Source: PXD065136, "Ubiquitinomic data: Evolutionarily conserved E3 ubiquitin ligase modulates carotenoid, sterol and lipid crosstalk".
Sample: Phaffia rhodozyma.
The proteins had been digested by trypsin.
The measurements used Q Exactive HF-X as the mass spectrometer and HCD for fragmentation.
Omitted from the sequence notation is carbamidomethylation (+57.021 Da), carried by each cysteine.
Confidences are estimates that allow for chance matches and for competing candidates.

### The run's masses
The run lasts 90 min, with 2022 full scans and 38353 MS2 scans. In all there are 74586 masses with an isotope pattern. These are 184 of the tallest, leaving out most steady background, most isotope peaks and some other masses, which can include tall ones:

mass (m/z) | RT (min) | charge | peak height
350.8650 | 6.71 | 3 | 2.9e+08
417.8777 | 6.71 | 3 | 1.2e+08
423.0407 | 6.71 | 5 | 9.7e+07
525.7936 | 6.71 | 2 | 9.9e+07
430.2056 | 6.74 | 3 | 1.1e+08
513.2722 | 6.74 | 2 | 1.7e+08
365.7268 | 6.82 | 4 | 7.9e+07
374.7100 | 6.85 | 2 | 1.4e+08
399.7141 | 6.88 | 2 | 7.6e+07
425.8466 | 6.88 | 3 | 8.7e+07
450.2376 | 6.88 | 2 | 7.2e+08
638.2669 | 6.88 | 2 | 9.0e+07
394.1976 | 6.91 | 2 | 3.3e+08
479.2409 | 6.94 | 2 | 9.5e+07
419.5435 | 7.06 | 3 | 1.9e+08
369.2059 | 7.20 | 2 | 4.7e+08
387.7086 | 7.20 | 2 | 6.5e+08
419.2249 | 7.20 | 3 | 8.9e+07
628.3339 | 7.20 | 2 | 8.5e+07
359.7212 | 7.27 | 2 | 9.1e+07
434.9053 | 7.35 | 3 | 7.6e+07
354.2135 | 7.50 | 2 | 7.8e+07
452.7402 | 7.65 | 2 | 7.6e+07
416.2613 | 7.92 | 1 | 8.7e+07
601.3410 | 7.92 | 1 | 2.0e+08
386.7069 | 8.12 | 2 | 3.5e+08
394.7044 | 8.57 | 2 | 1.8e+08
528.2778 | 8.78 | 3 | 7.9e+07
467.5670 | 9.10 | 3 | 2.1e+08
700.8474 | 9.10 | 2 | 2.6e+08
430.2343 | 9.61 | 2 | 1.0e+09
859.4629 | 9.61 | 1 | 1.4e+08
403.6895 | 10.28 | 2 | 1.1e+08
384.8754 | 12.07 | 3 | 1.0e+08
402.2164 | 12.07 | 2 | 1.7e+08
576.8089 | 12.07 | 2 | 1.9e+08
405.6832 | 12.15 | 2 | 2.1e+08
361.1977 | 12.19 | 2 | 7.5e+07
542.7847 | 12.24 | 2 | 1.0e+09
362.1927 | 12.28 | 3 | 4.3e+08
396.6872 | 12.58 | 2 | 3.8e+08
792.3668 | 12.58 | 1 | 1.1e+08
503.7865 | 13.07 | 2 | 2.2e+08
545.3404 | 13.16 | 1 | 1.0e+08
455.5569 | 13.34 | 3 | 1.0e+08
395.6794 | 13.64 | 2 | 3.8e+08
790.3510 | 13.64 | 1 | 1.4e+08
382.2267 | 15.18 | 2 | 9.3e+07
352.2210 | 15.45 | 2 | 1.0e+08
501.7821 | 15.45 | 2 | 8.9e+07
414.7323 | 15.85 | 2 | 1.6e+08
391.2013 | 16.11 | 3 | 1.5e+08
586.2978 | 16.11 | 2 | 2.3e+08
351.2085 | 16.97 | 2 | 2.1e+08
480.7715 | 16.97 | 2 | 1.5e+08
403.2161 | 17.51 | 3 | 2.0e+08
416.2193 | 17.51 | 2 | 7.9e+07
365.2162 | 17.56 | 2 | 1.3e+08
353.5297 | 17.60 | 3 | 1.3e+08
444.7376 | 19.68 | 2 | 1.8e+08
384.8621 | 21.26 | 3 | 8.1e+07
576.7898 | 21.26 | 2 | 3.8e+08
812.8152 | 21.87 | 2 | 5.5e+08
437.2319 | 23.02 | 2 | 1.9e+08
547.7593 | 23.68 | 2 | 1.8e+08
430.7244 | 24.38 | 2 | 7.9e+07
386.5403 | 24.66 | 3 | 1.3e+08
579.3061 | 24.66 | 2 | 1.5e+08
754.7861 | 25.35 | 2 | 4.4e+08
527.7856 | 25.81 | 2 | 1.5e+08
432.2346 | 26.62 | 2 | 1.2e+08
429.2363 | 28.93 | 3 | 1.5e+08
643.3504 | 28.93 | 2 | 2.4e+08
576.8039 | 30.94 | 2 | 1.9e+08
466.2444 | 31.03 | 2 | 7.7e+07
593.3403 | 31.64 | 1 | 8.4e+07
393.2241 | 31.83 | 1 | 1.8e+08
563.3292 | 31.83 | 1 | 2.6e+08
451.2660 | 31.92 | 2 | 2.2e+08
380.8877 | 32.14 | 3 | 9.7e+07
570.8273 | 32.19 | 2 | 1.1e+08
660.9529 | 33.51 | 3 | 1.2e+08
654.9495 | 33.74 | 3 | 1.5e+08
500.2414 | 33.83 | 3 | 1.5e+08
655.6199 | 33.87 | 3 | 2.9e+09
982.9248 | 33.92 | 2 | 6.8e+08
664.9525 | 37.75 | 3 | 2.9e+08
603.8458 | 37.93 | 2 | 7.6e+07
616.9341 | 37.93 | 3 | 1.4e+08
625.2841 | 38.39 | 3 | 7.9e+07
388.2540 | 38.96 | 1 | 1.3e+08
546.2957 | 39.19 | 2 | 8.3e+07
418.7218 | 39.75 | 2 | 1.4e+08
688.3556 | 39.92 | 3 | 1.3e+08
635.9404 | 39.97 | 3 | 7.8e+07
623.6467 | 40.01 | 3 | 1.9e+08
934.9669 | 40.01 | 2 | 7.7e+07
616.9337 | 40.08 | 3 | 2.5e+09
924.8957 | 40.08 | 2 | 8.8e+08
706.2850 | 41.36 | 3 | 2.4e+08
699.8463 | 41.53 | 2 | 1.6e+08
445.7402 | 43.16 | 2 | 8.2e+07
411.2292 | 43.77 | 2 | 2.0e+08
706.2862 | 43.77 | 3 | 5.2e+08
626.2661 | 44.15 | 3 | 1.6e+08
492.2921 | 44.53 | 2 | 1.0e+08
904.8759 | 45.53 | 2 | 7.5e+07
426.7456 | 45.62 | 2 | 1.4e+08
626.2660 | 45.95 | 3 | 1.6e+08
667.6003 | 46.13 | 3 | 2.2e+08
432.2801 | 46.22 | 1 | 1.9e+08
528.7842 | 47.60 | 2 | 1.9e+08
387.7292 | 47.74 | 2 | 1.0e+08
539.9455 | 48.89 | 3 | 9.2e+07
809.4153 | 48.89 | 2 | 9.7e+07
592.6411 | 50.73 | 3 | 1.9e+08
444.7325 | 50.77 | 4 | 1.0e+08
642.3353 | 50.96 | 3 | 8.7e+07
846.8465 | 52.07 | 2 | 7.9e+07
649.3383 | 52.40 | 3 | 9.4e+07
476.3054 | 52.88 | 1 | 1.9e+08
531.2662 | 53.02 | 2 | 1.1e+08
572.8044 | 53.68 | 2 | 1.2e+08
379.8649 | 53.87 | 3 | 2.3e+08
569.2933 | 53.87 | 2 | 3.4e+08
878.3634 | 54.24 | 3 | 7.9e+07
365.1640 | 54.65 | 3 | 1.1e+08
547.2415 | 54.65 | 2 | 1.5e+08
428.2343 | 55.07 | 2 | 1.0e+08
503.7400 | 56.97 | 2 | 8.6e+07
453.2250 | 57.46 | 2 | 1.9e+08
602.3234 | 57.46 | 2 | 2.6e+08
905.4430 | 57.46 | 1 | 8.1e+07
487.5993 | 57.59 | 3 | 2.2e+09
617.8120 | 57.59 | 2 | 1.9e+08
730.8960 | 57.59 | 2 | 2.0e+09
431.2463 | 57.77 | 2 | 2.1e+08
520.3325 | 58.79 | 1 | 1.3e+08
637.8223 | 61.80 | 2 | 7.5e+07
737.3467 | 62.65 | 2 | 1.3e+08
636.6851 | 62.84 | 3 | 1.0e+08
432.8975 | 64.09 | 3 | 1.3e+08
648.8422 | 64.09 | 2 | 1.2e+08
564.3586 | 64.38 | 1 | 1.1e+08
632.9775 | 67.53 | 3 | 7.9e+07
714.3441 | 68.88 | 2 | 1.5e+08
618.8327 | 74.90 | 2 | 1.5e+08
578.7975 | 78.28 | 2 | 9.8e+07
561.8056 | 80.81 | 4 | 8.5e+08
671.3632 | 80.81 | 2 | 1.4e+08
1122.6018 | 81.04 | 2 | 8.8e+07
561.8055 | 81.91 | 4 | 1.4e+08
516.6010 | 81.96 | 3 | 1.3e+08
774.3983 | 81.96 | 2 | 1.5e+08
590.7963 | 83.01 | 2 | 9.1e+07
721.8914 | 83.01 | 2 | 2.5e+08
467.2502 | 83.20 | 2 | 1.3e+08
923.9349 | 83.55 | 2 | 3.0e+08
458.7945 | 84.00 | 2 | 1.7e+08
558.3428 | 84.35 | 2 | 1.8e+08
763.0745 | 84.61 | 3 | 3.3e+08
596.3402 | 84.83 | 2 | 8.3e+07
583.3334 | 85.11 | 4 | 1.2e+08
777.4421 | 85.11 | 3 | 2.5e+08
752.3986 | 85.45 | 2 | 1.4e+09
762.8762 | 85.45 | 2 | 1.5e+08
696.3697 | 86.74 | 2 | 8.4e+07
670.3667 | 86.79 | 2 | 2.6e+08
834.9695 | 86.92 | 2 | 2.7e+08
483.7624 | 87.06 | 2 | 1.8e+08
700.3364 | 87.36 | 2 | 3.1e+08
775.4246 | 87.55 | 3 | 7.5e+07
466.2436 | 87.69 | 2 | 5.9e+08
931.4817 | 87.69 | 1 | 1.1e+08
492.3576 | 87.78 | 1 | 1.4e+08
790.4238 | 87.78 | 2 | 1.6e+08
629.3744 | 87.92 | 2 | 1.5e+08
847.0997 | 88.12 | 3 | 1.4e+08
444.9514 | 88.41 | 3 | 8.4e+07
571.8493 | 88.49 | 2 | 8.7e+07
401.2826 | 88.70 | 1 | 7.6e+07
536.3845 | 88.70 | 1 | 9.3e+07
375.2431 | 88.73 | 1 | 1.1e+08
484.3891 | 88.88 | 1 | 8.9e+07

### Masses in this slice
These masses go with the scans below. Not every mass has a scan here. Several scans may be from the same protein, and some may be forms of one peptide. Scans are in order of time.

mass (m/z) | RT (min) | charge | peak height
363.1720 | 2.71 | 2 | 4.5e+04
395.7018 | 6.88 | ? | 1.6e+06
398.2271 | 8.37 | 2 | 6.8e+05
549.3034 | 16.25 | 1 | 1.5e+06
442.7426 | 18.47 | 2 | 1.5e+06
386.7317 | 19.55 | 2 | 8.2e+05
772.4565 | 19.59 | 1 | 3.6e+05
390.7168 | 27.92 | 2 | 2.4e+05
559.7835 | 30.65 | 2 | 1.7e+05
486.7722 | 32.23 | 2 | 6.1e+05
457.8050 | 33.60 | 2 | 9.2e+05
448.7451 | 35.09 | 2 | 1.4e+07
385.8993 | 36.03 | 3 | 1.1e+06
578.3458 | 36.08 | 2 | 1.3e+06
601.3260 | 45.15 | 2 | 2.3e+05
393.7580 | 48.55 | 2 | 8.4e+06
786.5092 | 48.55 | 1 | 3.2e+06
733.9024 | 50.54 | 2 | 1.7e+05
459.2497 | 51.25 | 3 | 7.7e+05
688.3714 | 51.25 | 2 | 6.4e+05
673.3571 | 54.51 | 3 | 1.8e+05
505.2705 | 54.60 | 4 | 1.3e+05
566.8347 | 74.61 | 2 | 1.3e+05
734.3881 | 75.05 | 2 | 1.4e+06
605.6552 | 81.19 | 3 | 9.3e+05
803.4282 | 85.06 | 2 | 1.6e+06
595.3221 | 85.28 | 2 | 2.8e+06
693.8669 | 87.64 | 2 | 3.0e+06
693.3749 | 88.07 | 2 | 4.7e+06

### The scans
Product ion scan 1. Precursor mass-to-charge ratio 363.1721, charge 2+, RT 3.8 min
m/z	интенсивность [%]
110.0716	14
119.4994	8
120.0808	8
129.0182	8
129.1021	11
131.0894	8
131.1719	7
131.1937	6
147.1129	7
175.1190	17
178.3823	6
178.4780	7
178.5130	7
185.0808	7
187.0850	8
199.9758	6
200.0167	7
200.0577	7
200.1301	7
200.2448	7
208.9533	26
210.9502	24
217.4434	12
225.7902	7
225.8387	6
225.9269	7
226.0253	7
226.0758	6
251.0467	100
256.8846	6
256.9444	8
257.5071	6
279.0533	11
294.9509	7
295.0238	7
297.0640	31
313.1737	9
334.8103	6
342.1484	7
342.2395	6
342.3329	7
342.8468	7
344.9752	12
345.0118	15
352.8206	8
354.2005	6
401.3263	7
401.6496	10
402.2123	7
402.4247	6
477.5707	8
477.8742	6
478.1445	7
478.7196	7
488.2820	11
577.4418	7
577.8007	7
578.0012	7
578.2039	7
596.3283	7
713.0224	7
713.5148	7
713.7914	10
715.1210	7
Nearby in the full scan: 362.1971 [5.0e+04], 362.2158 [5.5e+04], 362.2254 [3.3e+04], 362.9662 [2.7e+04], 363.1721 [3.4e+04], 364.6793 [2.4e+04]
Leading candidate: no peptide assigned

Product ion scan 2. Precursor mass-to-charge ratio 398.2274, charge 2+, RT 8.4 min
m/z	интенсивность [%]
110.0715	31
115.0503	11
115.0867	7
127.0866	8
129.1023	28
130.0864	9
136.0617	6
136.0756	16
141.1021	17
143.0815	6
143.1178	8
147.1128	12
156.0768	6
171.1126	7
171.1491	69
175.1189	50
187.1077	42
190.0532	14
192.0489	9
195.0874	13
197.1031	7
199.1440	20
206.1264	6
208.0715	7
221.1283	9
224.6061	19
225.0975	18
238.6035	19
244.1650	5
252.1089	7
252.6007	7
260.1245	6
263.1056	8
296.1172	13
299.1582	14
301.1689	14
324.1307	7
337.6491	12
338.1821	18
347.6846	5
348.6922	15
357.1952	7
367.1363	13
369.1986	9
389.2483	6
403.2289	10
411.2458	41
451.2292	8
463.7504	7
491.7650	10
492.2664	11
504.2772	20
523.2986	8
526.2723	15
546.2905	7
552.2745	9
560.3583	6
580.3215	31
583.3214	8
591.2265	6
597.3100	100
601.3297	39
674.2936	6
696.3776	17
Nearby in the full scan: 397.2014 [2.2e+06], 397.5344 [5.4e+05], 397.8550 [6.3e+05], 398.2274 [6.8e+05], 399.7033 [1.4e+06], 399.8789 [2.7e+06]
Leading candidate: VVADHVR (almost certain)
Marked peaks:
- 110.07: immonium H
- 171.15: a2
- 175.12: y1
- 199.14: b2
- 299.16: y5++
- 324.13: internal ADH
- 348.69: y6++
- 411.25: y3
- 526.27: y4
- 597.31: y5
- 696.38: y6
Apparently also in the isolation window: SHGGHDPTIDR, 3+, precursor 397.86. Ions: b2 225.10, y3 403.23, y4 504.28, b6 591.23, y5 601.33

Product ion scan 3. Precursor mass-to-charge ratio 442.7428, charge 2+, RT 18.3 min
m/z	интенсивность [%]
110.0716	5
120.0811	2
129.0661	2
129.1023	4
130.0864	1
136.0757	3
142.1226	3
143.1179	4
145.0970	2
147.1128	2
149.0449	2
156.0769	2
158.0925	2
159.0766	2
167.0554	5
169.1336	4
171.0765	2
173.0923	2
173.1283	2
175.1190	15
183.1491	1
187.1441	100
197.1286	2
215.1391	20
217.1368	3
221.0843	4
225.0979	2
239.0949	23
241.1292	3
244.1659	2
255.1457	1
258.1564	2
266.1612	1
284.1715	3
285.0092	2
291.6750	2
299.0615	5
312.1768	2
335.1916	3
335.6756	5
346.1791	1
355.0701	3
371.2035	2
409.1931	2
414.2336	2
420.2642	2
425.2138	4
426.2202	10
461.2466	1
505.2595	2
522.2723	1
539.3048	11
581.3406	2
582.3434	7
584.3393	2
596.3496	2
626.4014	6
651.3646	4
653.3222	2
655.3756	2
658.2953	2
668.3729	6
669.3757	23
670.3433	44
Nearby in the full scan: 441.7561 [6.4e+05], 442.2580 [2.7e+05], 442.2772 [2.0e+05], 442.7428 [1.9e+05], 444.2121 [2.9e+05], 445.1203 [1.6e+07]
Leading candidate: TIMINHR (almost certain)
Marked peaks:
- 110.07: immonium H
- 158.09: y1-NH3
- 175.12: y1
- 187.14: a2
- 197.13: b2-H2O
- 215.14: b2
- 312.18: y2
- 335.68: y5++
- 346.18: b3
- 409.19: y3-NH3
- 426.22: y3
- 522.27: y4-NH3
- 539.30: y4
- 653.32: y5-NH3
- 670.34: y5

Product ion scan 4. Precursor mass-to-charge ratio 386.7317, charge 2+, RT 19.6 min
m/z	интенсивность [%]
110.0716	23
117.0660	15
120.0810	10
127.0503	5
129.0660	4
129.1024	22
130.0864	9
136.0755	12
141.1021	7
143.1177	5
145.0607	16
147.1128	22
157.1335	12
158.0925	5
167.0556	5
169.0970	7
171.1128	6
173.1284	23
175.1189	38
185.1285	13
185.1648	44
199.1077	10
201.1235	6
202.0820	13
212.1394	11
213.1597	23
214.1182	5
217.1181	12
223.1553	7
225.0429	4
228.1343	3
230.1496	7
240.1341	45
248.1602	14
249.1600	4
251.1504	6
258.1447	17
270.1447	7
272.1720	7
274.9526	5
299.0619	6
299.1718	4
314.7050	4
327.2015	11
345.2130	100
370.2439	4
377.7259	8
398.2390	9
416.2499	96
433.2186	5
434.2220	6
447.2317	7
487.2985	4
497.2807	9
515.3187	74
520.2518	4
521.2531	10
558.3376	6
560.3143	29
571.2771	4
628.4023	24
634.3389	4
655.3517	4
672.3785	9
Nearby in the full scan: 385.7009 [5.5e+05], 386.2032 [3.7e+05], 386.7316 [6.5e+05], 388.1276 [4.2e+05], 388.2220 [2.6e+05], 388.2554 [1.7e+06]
Leading candidate: GSLVAPTK (almost certain)
Marked peaks:
- 117.07: a2
- 127.05: b2-H2O
- 129.10: y1-H2O
- 130.09: y1-NH3
- 141.10: internal AP-CO
- 143.12: internal VA-CO
- 145.06: b2
- 147.11: y1
- 169.10: internal AP
- 171.11: internal VA
- 173.13: internal SL-CO
- 185.16: internal LV-CO
- 199.11: internal PT
- 201.12: internal SL
- 213.16: internal LV
- 230.15: a3
- 240.13: b3-H2O
- 248.16: y2
- 249.16: y5-H2O++
- 258.14: b3
- 270.14: internal APT
- 314.71: y6++
- 327.20: y3-H2O
- 345.21: y3
- 377.73: prec-H2O++
- 398.24: y4-H2O
- 416.25: y4
- 515.32: y5
- 628.40: y6

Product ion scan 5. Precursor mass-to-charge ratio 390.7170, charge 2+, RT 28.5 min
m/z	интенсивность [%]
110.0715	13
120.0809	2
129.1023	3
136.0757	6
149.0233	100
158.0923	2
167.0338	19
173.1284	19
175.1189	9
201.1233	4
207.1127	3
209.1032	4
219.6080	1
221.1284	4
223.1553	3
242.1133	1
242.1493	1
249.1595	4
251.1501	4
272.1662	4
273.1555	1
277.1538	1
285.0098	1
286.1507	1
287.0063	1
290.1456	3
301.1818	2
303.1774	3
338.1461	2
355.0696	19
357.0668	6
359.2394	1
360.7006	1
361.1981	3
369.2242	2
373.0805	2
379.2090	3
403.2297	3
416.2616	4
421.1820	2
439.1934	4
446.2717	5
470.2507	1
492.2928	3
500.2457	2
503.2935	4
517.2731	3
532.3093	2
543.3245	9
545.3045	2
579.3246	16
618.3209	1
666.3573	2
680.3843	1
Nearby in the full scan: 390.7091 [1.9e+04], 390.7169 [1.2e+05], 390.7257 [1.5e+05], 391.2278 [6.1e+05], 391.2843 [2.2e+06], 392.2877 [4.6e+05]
Leading candidate: TFASLNK (less likely)
Marked peaks:
- 120.08: immonium F
- 129.10: y1-H2O
- 221.13: a2
- 532.31: y5

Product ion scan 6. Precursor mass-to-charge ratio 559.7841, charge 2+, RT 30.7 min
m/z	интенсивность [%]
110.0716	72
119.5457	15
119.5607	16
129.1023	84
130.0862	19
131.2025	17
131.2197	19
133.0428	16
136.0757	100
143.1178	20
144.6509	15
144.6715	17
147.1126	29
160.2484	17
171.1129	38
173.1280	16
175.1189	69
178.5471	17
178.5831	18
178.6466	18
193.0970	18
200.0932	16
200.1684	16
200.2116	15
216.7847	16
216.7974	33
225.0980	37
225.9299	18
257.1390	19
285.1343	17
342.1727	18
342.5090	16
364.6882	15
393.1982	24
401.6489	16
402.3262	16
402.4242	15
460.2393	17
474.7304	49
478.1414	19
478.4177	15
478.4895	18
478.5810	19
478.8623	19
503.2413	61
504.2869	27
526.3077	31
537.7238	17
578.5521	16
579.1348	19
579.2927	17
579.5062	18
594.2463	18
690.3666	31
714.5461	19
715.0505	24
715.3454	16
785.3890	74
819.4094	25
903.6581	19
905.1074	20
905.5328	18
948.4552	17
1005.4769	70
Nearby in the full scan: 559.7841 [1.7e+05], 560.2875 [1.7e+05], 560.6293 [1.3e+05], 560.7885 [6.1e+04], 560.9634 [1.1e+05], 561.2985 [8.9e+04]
Leading candidate: LGEEWSK[+114.0429]R (almost certain)
Marked peaks:
- 143.12: a2
- 171.11: b2
- 175.12: y1
- 474.73: y6++
- 503.24: y7++
- 504.29: y3
- 690.37: y4
- 819.41: y5
- 948.46: y6
- 1005.48: y7

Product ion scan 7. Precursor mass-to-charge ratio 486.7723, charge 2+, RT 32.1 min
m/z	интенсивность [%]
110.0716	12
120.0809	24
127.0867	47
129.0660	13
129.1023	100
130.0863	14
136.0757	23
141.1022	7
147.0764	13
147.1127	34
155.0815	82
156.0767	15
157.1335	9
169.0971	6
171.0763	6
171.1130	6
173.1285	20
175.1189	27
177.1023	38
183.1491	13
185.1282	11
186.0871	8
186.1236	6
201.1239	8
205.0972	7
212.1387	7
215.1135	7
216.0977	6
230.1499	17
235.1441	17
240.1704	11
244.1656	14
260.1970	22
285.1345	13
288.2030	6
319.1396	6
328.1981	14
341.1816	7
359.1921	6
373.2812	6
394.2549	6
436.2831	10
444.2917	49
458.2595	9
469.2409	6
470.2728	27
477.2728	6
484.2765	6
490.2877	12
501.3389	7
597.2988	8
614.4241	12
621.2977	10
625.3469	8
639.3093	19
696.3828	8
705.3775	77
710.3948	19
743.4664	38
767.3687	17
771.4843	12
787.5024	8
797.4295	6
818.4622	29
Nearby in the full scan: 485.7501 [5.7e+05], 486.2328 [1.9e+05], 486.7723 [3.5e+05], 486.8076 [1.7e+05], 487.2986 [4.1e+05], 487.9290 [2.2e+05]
Leading candidate: GPISQTELK (almost certain)
Marked peaks:
- 127.09: a2
- 129.10: y1-H2O
- 130.09: y1-NH3
- 147.11: y1
- 155.08: b2
- 240.17: a3
- 260.20: y2
- 458.26: y8++
- 490.29: y4
- 705.38: y6
- 818.46: y7
Apparently also in the isolation window: TKEAVALLK, 2+, precursor 486.81. Ions: b2 230.15, b3 359.19, y3 373.28, y6 614.42, y7 743.47

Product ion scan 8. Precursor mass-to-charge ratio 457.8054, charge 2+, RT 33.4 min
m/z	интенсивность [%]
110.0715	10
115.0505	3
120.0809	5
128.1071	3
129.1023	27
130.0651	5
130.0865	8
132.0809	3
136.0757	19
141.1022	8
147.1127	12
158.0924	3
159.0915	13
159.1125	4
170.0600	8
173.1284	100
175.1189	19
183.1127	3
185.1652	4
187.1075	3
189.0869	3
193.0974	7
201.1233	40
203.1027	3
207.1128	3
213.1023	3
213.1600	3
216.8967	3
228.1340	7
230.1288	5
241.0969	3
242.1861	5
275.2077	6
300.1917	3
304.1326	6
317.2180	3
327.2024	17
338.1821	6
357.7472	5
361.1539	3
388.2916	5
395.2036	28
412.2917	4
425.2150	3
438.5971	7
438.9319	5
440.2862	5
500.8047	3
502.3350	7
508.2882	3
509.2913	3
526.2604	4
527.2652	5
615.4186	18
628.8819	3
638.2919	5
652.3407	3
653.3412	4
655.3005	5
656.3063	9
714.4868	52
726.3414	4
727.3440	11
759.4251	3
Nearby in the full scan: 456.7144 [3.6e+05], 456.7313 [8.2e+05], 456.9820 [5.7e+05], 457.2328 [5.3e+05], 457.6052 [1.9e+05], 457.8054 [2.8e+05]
Leading candidate: TVVLNLKK (almost certain)
Marked peaks:
- 129.10: y1-H2O
- 130.09: y1-NH3
- 147.11: y1
- 173.13: a2
- 183.11: b2-H2O
- 185.17: internal VL-CO
- 201.12: b2
- 213.16: internal VL
- 228.13: internal LN
- 242.19: internal LK
- 275.21: y2
- 300.19: b3
- 327.20: internal VLN
- 357.75: y6++
- 388.29: y3
- 440.29: internal VLNL
- 502.34: y4
- 615.42: y5
- 714.49: y6
Apparently also in the isolation window: WAETSYR, 2+, precursor 456.71. Ions: y1 175.12, y2 338.18, y3 425.22, y4 526.26, y5 655.30, y6 726.34

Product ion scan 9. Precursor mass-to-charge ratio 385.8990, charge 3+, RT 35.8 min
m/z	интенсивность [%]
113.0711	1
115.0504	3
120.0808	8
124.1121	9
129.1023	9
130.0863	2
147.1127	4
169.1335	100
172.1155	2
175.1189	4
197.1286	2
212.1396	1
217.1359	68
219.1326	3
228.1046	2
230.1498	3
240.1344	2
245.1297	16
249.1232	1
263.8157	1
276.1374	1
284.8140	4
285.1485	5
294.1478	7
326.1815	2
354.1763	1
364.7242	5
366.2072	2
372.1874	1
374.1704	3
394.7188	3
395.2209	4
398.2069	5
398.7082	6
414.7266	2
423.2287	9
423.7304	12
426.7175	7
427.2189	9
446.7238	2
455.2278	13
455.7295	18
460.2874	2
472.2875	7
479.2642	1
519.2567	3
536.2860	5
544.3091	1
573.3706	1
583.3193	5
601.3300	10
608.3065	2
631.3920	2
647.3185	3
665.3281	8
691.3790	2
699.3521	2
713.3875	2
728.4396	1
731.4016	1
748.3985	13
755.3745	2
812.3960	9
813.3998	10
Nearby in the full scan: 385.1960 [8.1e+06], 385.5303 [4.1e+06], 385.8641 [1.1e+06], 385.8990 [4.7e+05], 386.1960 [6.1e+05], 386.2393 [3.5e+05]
Leading candidate: GSLVAPTK[+114.0429]LR (highly likely)
Marked peaks:
- 175.12: y1
- 230.15: a3
- 240.13: b3-H2O
- 364.72: y5++
- 631.39: y4
- 728.44: y5

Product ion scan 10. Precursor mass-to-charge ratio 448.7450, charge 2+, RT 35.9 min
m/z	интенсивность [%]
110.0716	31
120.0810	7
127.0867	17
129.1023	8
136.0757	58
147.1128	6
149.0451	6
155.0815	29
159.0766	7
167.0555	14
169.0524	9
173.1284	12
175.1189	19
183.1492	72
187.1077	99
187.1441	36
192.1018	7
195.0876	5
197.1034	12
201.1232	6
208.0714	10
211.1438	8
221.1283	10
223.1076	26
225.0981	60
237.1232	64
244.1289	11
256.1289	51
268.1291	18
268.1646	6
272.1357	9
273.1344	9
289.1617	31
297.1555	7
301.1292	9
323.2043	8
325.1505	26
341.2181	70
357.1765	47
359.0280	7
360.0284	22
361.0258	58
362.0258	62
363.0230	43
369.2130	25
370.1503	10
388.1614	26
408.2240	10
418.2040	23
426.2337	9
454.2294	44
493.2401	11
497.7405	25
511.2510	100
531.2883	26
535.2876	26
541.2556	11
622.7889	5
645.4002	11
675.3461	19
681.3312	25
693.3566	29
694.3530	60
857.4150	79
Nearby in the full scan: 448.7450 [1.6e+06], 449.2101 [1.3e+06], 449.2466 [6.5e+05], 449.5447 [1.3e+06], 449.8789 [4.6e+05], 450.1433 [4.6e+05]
Leading candidate: LDVHDLGK (highly likely)
Marked peaks:
- 110.07: immonium H
- 129.10: y1-H2O
- 147.11: y1
- 187.11: y2-NH3
- 201.12: a2
- 675.35: b6-H2O
- 693.36: b6

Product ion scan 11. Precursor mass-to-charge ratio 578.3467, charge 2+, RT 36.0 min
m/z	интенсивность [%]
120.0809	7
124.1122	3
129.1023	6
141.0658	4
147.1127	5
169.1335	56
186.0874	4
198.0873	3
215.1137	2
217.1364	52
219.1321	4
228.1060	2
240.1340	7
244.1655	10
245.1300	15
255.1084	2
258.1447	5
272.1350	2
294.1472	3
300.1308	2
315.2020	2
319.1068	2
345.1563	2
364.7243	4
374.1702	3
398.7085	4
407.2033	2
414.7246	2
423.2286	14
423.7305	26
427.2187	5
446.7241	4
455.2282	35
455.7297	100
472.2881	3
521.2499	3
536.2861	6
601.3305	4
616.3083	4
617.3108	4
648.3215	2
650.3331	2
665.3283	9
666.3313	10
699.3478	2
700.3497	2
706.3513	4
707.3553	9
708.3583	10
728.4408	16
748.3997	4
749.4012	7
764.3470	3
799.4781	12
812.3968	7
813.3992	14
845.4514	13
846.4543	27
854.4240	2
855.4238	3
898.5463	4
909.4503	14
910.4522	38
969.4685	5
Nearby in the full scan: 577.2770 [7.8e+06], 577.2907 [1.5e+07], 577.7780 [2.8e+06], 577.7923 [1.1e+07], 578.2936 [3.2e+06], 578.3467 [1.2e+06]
Compared with scan 4, this peptide measures about 383.23 Da heavier. Shared peaks include that scan's b3. Moved by the same mass: that scan's y3 to 728.44 (y5 here), y4 to 799.48 (y6 here), y5 to 898.55 (y7 here).
Leading candidate: GSLVAPTK[+114.0429]LR (highly likely)
Marked peaks:
- 240.13: b3-H2O
- 258.14: b3
- 364.72: y5++
- 728.44: y5
- 799.48: y6
- 898.55: y7

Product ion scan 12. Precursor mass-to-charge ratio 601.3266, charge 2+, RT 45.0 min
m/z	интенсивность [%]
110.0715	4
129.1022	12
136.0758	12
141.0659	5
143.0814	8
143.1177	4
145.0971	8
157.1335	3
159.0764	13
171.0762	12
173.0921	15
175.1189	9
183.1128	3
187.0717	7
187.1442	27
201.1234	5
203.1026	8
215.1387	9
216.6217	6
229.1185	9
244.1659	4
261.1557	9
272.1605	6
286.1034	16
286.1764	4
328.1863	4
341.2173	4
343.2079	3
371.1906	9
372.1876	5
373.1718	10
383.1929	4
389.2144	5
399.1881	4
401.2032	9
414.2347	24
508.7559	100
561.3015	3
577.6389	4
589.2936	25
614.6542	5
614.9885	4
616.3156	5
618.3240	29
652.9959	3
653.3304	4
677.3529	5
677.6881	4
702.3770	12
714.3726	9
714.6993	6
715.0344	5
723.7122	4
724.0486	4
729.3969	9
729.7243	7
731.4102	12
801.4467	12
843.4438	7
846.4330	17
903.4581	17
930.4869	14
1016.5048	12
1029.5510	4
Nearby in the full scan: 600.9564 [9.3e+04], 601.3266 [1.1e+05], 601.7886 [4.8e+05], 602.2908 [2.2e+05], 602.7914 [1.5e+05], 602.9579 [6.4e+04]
Leading candidate: TAVEVIPETSR (almost certain)
Marked peaks:
- 145.10: a2
- 173.09: b2
- 175.12: y1
- 244.17: a3
- 272.16: b3
- 383.19: b4-H2O
- 401.20: b4
- 589.29: y5
- 702.38: y6
- 801.45: y7
- 930.49: y8
- 1029.55: y9

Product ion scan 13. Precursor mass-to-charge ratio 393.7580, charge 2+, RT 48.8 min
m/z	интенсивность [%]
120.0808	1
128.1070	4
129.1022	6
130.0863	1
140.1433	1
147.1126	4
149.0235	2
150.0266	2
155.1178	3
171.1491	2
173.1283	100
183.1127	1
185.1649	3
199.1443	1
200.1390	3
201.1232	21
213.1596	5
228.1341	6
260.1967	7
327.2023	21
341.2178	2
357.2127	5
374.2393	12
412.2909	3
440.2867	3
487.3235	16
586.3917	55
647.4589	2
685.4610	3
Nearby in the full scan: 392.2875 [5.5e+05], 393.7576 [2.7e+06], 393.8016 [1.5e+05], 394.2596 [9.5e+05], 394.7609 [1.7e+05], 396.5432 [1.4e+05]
Against scan 8, the neutral mass is about 128.09 Da lighter. Recurring here: that scan's b2 and y1. Shifted by that mass: that scan's y3 to 260.20 (y2 here), y4 to 374.24 (y3 here), y5 to 487.32 (y4 here), y6 to 586.39 (y5 here).
Leading candidate: TVVLNLK (almost certain)
Marked peaks:
- 129.10: y1-H2O
- 130.09: y1-NH3
- 147.11: y1
- 171.15: internal VV-CO
- 173.13: a2
- 183.11: b2-H2O
- 185.16: internal VL-CO
- 199.14: internal VV
- 200.14: internal LN-CO
- 201.12: b2
- 213.16: internal VL
- 228.13: internal LN
- 260.20: y2
- 327.20: internal VLN
- 341.22: internal LNL
- 357.21: y3-NH3
- 374.24: y3
- 440.29: internal VLNL
- 487.32: y4
- 586.39: y5
- 685.46: y6

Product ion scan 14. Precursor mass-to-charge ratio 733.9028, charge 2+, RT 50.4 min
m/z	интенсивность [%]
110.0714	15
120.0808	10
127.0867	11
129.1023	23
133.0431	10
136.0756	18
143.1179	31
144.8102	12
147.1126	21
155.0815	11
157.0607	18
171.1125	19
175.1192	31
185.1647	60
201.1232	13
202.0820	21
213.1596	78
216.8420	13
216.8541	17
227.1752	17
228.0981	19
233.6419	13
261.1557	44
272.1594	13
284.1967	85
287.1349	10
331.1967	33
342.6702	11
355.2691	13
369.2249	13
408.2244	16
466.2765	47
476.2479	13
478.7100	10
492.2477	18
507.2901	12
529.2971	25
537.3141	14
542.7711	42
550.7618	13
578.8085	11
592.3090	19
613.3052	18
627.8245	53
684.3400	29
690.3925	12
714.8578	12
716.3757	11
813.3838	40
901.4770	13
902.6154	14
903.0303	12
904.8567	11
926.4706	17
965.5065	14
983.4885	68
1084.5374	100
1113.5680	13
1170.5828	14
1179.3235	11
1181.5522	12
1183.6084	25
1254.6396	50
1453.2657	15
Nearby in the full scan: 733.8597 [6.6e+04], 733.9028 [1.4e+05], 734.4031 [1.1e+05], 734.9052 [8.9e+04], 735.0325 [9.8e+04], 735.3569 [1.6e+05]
Leading candidate: LVAVTGLEAHETAR (almost certain)
Marked peaks:
- 110.07: immonium H
- 143.12: internal VA-CO
- 171.11: internal VA
- 175.12: y1
- 185.16: a2
- 201.12: internal VT
- 213.16: b2
- 272.16: internal AVT
- 284.20: b3
- 476.25: y4
- 492.25: y9++
- 542.77: y10++
- 592.31: y11++
- 613.31: y5
- 627.82: y12++
- 684.34: y6
- 813.38: y7
- 926.47: y8
- 983.49: y9
- 1084.54: y10
- 1183.61: y11
- 1254.64: y12

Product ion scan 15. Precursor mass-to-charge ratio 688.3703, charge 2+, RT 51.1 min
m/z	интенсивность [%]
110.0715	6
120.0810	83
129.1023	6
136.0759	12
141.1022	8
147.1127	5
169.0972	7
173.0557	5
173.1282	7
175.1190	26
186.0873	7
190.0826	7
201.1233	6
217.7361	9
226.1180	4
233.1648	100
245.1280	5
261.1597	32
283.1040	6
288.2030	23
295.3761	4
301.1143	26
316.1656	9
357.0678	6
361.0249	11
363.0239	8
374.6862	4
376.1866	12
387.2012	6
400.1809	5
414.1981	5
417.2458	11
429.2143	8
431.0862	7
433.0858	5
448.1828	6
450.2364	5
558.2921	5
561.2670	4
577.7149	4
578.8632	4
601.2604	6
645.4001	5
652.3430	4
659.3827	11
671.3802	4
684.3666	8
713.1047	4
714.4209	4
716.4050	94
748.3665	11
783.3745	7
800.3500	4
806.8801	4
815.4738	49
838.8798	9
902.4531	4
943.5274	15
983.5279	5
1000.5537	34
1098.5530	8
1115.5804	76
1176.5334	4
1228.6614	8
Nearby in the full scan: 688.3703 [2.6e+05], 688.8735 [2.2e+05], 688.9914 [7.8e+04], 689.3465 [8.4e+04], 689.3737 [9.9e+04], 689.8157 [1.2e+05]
Leading candidate: FLDGQVGK[+114.0429]EIR (almost certain)
Marked peaks:
- 120.08: immonium F
- 173.06: internal DG
- 175.12: y1
- 186.09: internal GQ
- 233.16: a2
- 261.16: b2
- 288.20: y2
- 301.11: internal DGQ
- 376.19: b3
- 400.18: internal DGQV
- 414.20: internal LDGQ
- 417.25: y3
- 558.29: y9++
- 561.27: b5
- 659.38: y4
- 716.41: y5
- 815.47: y6
- 943.53: y7
- 983.53: y8-NH3
- 1000.55: y8
- 1098.55: y9-NH3
- 1115.58: y9
- 1228.66: y10

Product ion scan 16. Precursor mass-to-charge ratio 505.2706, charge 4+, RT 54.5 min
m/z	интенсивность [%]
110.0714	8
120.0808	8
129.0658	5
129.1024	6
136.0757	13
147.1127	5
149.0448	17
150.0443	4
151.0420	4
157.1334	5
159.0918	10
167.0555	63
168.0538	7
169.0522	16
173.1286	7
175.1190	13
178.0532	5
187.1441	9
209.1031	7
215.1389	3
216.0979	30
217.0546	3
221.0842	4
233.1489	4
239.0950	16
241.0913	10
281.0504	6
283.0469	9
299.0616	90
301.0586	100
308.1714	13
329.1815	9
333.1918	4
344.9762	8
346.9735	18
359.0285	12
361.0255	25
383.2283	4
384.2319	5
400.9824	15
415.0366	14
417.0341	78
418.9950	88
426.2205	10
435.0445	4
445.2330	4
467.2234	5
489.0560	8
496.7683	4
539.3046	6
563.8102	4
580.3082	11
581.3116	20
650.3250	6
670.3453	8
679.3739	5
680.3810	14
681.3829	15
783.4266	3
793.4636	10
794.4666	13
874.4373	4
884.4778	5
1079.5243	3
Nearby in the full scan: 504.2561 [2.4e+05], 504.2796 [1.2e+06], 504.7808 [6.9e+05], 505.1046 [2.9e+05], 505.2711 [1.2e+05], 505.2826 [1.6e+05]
Against scan 3, the neutral mass is about 1133.58 Da heavier. Recurring here: scan 3's y1, y3, y4 and y5.
Leading candidate: HAVPSSALEK[+114.0429]TIMINHR (highly likely)
Marked peaks:
- 110.07: immonium H
- 175.12: y1
- 209.10: b2
- 308.17: b3
- 426.22: y3
- 539.30: y4
- 563.81: y8++
- 650.33: b7
- 670.35: y5
- 783.43: y6
- 874.44: b9-H2O
- 884.48: y7
Apparently also in the isolation window: TNLVLYER, 2+, precursor 504.28. Ions: b2 216.10, b3 329.18, y3 467.22, y4 580.31, y5 679.37

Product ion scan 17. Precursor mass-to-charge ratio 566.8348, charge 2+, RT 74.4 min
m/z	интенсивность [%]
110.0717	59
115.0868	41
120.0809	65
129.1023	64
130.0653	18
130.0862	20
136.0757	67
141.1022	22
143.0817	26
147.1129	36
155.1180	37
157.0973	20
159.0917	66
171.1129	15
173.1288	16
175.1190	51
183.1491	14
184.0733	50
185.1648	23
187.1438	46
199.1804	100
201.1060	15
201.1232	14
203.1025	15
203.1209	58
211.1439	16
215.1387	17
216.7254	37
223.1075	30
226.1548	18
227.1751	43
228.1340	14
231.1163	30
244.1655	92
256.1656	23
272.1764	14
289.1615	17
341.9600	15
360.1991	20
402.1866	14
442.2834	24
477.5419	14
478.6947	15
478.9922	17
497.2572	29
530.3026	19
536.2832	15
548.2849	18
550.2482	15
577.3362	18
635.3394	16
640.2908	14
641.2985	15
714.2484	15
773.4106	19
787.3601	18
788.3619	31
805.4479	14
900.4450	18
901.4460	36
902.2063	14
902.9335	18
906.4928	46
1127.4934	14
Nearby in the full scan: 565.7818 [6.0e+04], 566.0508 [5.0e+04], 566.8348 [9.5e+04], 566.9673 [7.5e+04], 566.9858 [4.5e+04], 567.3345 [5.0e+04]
Leading candidate: LLTEVYGIPK (almost certain)
Marked peaks:
- 129.10: y1-H2O
- 130.09: y1-NH3
- 136.08: immonium Y
- 147.11: y1
- 199.18: a2
- 226.15: y2-H2O
- 227.18: b2
- 244.17: y2
- 577.34: y5
- 805.45: y7
- 906.49: y8

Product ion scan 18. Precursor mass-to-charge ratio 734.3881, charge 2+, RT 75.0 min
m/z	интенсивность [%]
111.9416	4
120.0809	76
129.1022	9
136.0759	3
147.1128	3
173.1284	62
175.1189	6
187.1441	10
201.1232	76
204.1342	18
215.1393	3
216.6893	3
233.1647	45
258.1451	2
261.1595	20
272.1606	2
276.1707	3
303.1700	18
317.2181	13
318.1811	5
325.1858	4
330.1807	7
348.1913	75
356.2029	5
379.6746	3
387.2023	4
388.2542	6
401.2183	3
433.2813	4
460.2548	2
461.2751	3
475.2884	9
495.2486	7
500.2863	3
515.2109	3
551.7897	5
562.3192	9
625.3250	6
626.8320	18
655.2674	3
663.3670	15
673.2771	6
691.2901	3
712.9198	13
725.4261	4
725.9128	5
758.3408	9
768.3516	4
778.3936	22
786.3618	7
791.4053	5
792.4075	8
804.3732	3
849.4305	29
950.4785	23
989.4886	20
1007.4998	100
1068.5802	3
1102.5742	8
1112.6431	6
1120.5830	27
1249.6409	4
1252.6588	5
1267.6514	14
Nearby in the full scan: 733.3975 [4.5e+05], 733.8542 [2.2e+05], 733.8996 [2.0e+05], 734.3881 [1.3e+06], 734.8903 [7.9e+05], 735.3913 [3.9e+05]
Leading candidate: SIFLGTADTSSALGK (almost certain)
Marked peaks:
- 120.08: immonium F
- 129.10: y1-H2O
- 147.11: y1
- 173.13: a2
- 201.12: b2
- 204.13: y2
- 233.16: internal IF-CO
- 261.16: internal IF
- 272.16: internal LGT
- 317.22: y3
- 318.18: internal FLG
- 330.18: b3-H2O
- 348.19: b3
- 388.25: y4
- 433.28: a4
- 461.28: b4
- 475.29: y5
- 495.25: y11-H2O++
- 500.29: b5-H2O
- 551.79: y12-H2O++
- 562.32: y6
- 625.33: y13-H2O++
- 663.37: y7
- 778.39: y8
- 849.43: y9
- 950.48: y10
- 989.49: y11-H2O
- 1007.50: y11
- 1102.57: y12-H2O
- 1120.58: y12
- 1249.64: y13-H2O
- 1267.65: y13

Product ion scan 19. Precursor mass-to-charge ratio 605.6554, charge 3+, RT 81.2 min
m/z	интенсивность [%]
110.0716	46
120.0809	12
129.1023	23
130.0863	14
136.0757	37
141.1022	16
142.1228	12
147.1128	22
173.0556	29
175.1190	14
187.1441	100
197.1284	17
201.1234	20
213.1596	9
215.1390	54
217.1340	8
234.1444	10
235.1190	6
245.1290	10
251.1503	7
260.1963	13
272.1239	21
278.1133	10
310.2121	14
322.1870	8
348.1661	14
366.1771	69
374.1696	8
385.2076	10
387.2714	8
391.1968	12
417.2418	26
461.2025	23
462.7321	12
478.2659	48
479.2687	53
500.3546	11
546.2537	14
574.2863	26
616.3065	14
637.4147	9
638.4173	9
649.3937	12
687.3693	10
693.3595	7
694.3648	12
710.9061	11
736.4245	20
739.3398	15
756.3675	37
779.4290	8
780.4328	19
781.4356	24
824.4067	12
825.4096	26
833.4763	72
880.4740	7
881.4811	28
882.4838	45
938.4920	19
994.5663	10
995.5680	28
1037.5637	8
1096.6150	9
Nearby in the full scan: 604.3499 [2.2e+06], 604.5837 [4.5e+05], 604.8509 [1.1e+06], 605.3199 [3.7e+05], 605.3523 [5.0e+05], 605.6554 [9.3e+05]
Leading candidate: DLHPFEK[+114.0429]PSFEIIK via the M+1 peak (almost certain)
Marked peaks:
- 110.07: immonium H
- 120.08: immonium F
- 129.10: y1-H2O
- 130.09: y1-NH3
- 147.11: y1
- 187.14: y3++
- 201.12: a2
- 260.20: y2
- 348.17: b3-H2O
- 366.18: b3
- 374.17: internal PFE
- 417.24: y7++
- 461.20: internal PSFE
- 574.29: internal PSFEI
- 616.31: internal PFEK[+114.0429]
- 649.39: y5
- 687.37: internal PSFEII
- 736.42: y6
- 739.34: b6
- 833.48: y7

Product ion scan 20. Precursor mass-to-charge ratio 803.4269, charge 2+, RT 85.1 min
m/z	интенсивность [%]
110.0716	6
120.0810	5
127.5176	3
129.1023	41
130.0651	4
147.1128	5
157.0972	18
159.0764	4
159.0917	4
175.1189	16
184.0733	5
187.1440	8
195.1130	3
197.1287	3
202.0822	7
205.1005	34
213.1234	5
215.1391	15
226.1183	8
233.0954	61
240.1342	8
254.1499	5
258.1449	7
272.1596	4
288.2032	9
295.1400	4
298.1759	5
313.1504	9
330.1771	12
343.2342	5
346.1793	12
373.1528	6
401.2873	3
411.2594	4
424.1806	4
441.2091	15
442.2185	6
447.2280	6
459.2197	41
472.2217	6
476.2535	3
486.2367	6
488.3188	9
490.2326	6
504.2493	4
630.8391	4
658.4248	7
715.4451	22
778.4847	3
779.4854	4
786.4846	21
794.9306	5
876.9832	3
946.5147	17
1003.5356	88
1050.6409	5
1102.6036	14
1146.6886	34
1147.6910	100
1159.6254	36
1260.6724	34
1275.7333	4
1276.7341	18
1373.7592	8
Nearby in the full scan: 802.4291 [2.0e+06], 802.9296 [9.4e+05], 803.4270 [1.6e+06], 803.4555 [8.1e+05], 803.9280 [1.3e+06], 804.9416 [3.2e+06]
Leading candidate: TMITGVGCAGGLSILR (almost certain)
Marked peaks:
- 129.10: internal GV-CO
- 157.10: internal GV
- 159.08: internal TG
- 175.12: y1
- 187.14: internal IT-CO
- 197.13: internal IT-H2O
- 205.10: a2
- 215.14: internal IT
- 233.10: b2
- 240.13: internal TGV-H2O
- 254.15: internal ITG-H2O
- 258.14: internal TGV
- 272.16: internal ITG
- 288.20: y2
- 346.18: b3
- 401.29: y3
- 447.23: b4
- 476.25: a5
- 486.24: b5-H2O
- 488.32: y4
- 504.25: b5
- 630.84: y13++
- 658.42: y6
- 715.45: y7
- 786.48: y8
- 946.51: y9
- 1003.54: y10
- 1102.60: y11
- 1159.63: y12
- 1260.67: y13
- 1373.76: y14

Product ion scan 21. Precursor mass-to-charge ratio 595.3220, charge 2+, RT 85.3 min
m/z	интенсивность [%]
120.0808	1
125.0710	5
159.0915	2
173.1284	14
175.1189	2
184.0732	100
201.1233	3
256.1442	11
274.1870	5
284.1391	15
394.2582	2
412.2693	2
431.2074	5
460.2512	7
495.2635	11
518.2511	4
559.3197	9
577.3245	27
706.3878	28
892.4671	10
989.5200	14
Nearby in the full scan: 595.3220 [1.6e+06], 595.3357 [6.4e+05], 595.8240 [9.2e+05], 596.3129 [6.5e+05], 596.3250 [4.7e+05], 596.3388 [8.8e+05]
Leading candidate: TVPWFVGEVR (almost certain)
Marked peaks:
- 120.08: immonium F
- 159.09: immonium W
- 173.13: a2
- 175.12: y1
- 201.12: b2
- 274.19: y2
- 431.21: internal PWF
- 460.25: y4
- 495.26: y8++
- 559.32: y5
- 706.39: y6
- 892.47: y7
- 989.52: y8

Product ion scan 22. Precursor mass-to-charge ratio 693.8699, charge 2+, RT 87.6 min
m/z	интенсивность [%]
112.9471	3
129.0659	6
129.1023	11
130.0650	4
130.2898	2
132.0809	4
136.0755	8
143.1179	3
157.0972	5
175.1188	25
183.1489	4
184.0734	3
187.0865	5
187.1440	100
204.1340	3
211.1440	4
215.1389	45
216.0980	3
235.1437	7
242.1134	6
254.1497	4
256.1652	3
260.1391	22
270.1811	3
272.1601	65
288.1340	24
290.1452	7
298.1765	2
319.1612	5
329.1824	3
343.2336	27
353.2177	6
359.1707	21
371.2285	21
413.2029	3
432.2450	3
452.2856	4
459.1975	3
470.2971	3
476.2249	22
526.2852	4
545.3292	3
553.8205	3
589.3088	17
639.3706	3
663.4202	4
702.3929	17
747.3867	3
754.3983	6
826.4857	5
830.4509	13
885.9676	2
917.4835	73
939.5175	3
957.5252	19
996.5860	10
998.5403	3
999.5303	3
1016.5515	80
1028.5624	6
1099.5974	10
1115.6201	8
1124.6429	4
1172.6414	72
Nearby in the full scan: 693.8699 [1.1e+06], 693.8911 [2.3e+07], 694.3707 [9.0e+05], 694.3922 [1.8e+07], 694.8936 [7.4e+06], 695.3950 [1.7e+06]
Leading candidate: TWAAPLSDLLN[+0.9840]GK (highly likely)
Marked peaks:
- 129.10: y1-H2O
- 204.13: y2
- 260.14: a2
- 288.13: b2
- 319.16: y3
- 359.17: b3
- 432.25: y4
- 545.33: y5
- 747.39: y7
- 939.52: y9-H2O
- 957.53: y9
- 1028.56: y10
- 1099.60: y11

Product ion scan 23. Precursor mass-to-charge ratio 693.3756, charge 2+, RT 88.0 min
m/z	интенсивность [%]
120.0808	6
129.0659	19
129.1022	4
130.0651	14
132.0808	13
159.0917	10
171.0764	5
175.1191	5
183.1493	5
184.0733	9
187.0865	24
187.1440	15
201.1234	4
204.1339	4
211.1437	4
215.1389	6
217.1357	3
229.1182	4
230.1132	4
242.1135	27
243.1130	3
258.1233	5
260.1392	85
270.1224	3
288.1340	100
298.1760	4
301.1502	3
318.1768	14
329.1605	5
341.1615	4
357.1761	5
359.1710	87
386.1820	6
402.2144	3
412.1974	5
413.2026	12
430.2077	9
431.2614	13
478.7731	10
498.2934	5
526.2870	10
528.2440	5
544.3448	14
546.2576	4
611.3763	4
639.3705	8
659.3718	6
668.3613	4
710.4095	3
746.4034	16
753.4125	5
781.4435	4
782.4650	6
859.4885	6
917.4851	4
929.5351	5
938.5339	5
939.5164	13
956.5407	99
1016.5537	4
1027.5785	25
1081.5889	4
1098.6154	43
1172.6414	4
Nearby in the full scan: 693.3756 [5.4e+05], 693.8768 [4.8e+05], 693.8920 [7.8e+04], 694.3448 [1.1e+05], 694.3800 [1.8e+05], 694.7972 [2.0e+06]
Relative to scan 22, the neutral mass is about 0.99 Da lighter. Recurring here: that scan's b2, b3 and y2. Shifted by that mass: that scan's y3 to 318.18, y4 to 431.26, y5 to 544.34, y7 to 746.40, y9 to 956.54.
Leading candidate: TWAAPLSDLLNGK (almost certain)
Marked peaks:
- 129.10: y1-H2O
- 159.09: immonium W
- 183.15: internal PL-CO
- 201.12: internal LS
- 204.13: y2
- 211.14: internal PL
- 229.12: internal DL
- 258.12: internal WA
- 260.14: a2
- 270.12: b2-H2O
- 288.13: b2
- 298.18: internal PLS
- 301.15: y3-NH3
- 318.18: y3
- 329.16: internal WAA
- 341.16: b3-H2O
- 359.17: b3
- 402.21: a4
- 412.20: b4-H2O
- 413.20: internal PLSD
- 430.21: b4
- 431.26: y4
- 478.77: y9++
- 526.29: internal PLSDL
- 544.34: y5
- 639.37: internal PLSDLL
- 659.37: y6
- 746.40: y7
- 859.49: y8
- 938.53: y9-H2O
- 939.52: y9-NH3
- 956.54: y9
- 1027.58: y10
- 1081.59: y11-NH3
- 1098.62: y11

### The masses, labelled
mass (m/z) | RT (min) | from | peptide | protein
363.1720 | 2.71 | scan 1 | unlabelled | -
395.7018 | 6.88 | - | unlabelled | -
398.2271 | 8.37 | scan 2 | VVADHVR | ALA1
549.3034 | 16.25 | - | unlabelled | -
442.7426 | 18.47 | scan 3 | TIMINHR | Chalcone synthase (A0A0F7SRJ5)
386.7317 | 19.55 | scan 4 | GSLVAPTK | ALA1
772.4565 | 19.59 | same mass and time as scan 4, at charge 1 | GSLVAPTK | ALA1
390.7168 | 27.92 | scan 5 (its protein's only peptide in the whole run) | TFASLNK (only a guess) | ATP-dependent DNA helicase II subunit 1 (A0A0F7SY28), if the peptide is right (rests on one peptide)
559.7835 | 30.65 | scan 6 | LGEEWSK[+114.0429]R | ALA1
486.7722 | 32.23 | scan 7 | GPISQTELK | ALA1
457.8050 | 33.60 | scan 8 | TVVLNLKK | ALA1
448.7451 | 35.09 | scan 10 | LDVHDLGK | ALA1
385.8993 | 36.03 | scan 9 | GSLVAPTK[+114.0429]LR | ALA1
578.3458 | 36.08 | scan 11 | GSLVAPTK[+114.0429]LR | ALA1
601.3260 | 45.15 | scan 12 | TAVEVIPETSR | Chalcone synthase (A0A0F7SRJ5)
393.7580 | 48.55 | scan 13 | TVVLNLK | ALA1
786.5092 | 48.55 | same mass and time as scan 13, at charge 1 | TVVLNLK | ALA1
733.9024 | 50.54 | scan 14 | LVAVTGLEAHETAR | ALA1
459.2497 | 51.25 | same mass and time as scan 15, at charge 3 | FLDGQVGK[+114.0429]EIR | C-5 desaturase (A0A0F7SNB9)
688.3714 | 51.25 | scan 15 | FLDGQVGK[+114.0429]EIR | C-5 desaturase (A0A0F7SNB9)
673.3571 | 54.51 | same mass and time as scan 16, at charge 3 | HAVPSSALEK[+114.0429]TIMINHR | Chalcone synthase (A0A0F7SRJ5)
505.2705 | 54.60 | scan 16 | HAVPSSALEK[+114.0429]TIMINHR | Chalcone synthase (A0A0F7SRJ5)
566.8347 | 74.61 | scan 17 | LLTEVYGIPK | ALA1
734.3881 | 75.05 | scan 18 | SIFLGTADTSSALGK | ALA1
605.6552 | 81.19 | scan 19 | DLHPFEK[+114.0429]PSFEIIK via the M+1 peak | Chalcone synthase (A0A0F7SRJ5)
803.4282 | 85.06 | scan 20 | TMITGVGCAGGLSILR | Chalcone synthase (A0A0F7SRJ5)
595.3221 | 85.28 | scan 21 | TVPWFVGEVR | C-5 desaturase (A0A0F7SNB9)
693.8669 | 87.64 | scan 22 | TWAAPLSDLLN[+0.9840]GK | ALA1
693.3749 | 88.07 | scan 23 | TWAAPLSDLLNGK | ALA1

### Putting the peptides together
- Scans 2, 4, 6, 7, 8, 9, 10, 11, 13, 14, 17, 18, 22 and 23: 12 peptides of Alanine--tRNA ligase (ALA1, A0A0F7SI79, Phaffia rhodozyma). These scans cover residues 64-78, 134-143, 310-316, 482-489, 632-641, 648-656, 758-779, 871-878 and 913-925 of its 961 residues.
- Scans 3, 12, 16, 19 and 20: 5 peptides of Chalcone synthase (A0A0F7SRJ5, Phaffia rhodozyma). These scans cover residues 33-49, 140-155 and 214-238 of its 679 residues.
- Scans 15 and 21: 2 peptides of C-5 desaturase (A0A0F7SNB9, Phaffia rhodozyma). These scans cover residues 119-129 and 142-151 of its 328 residues.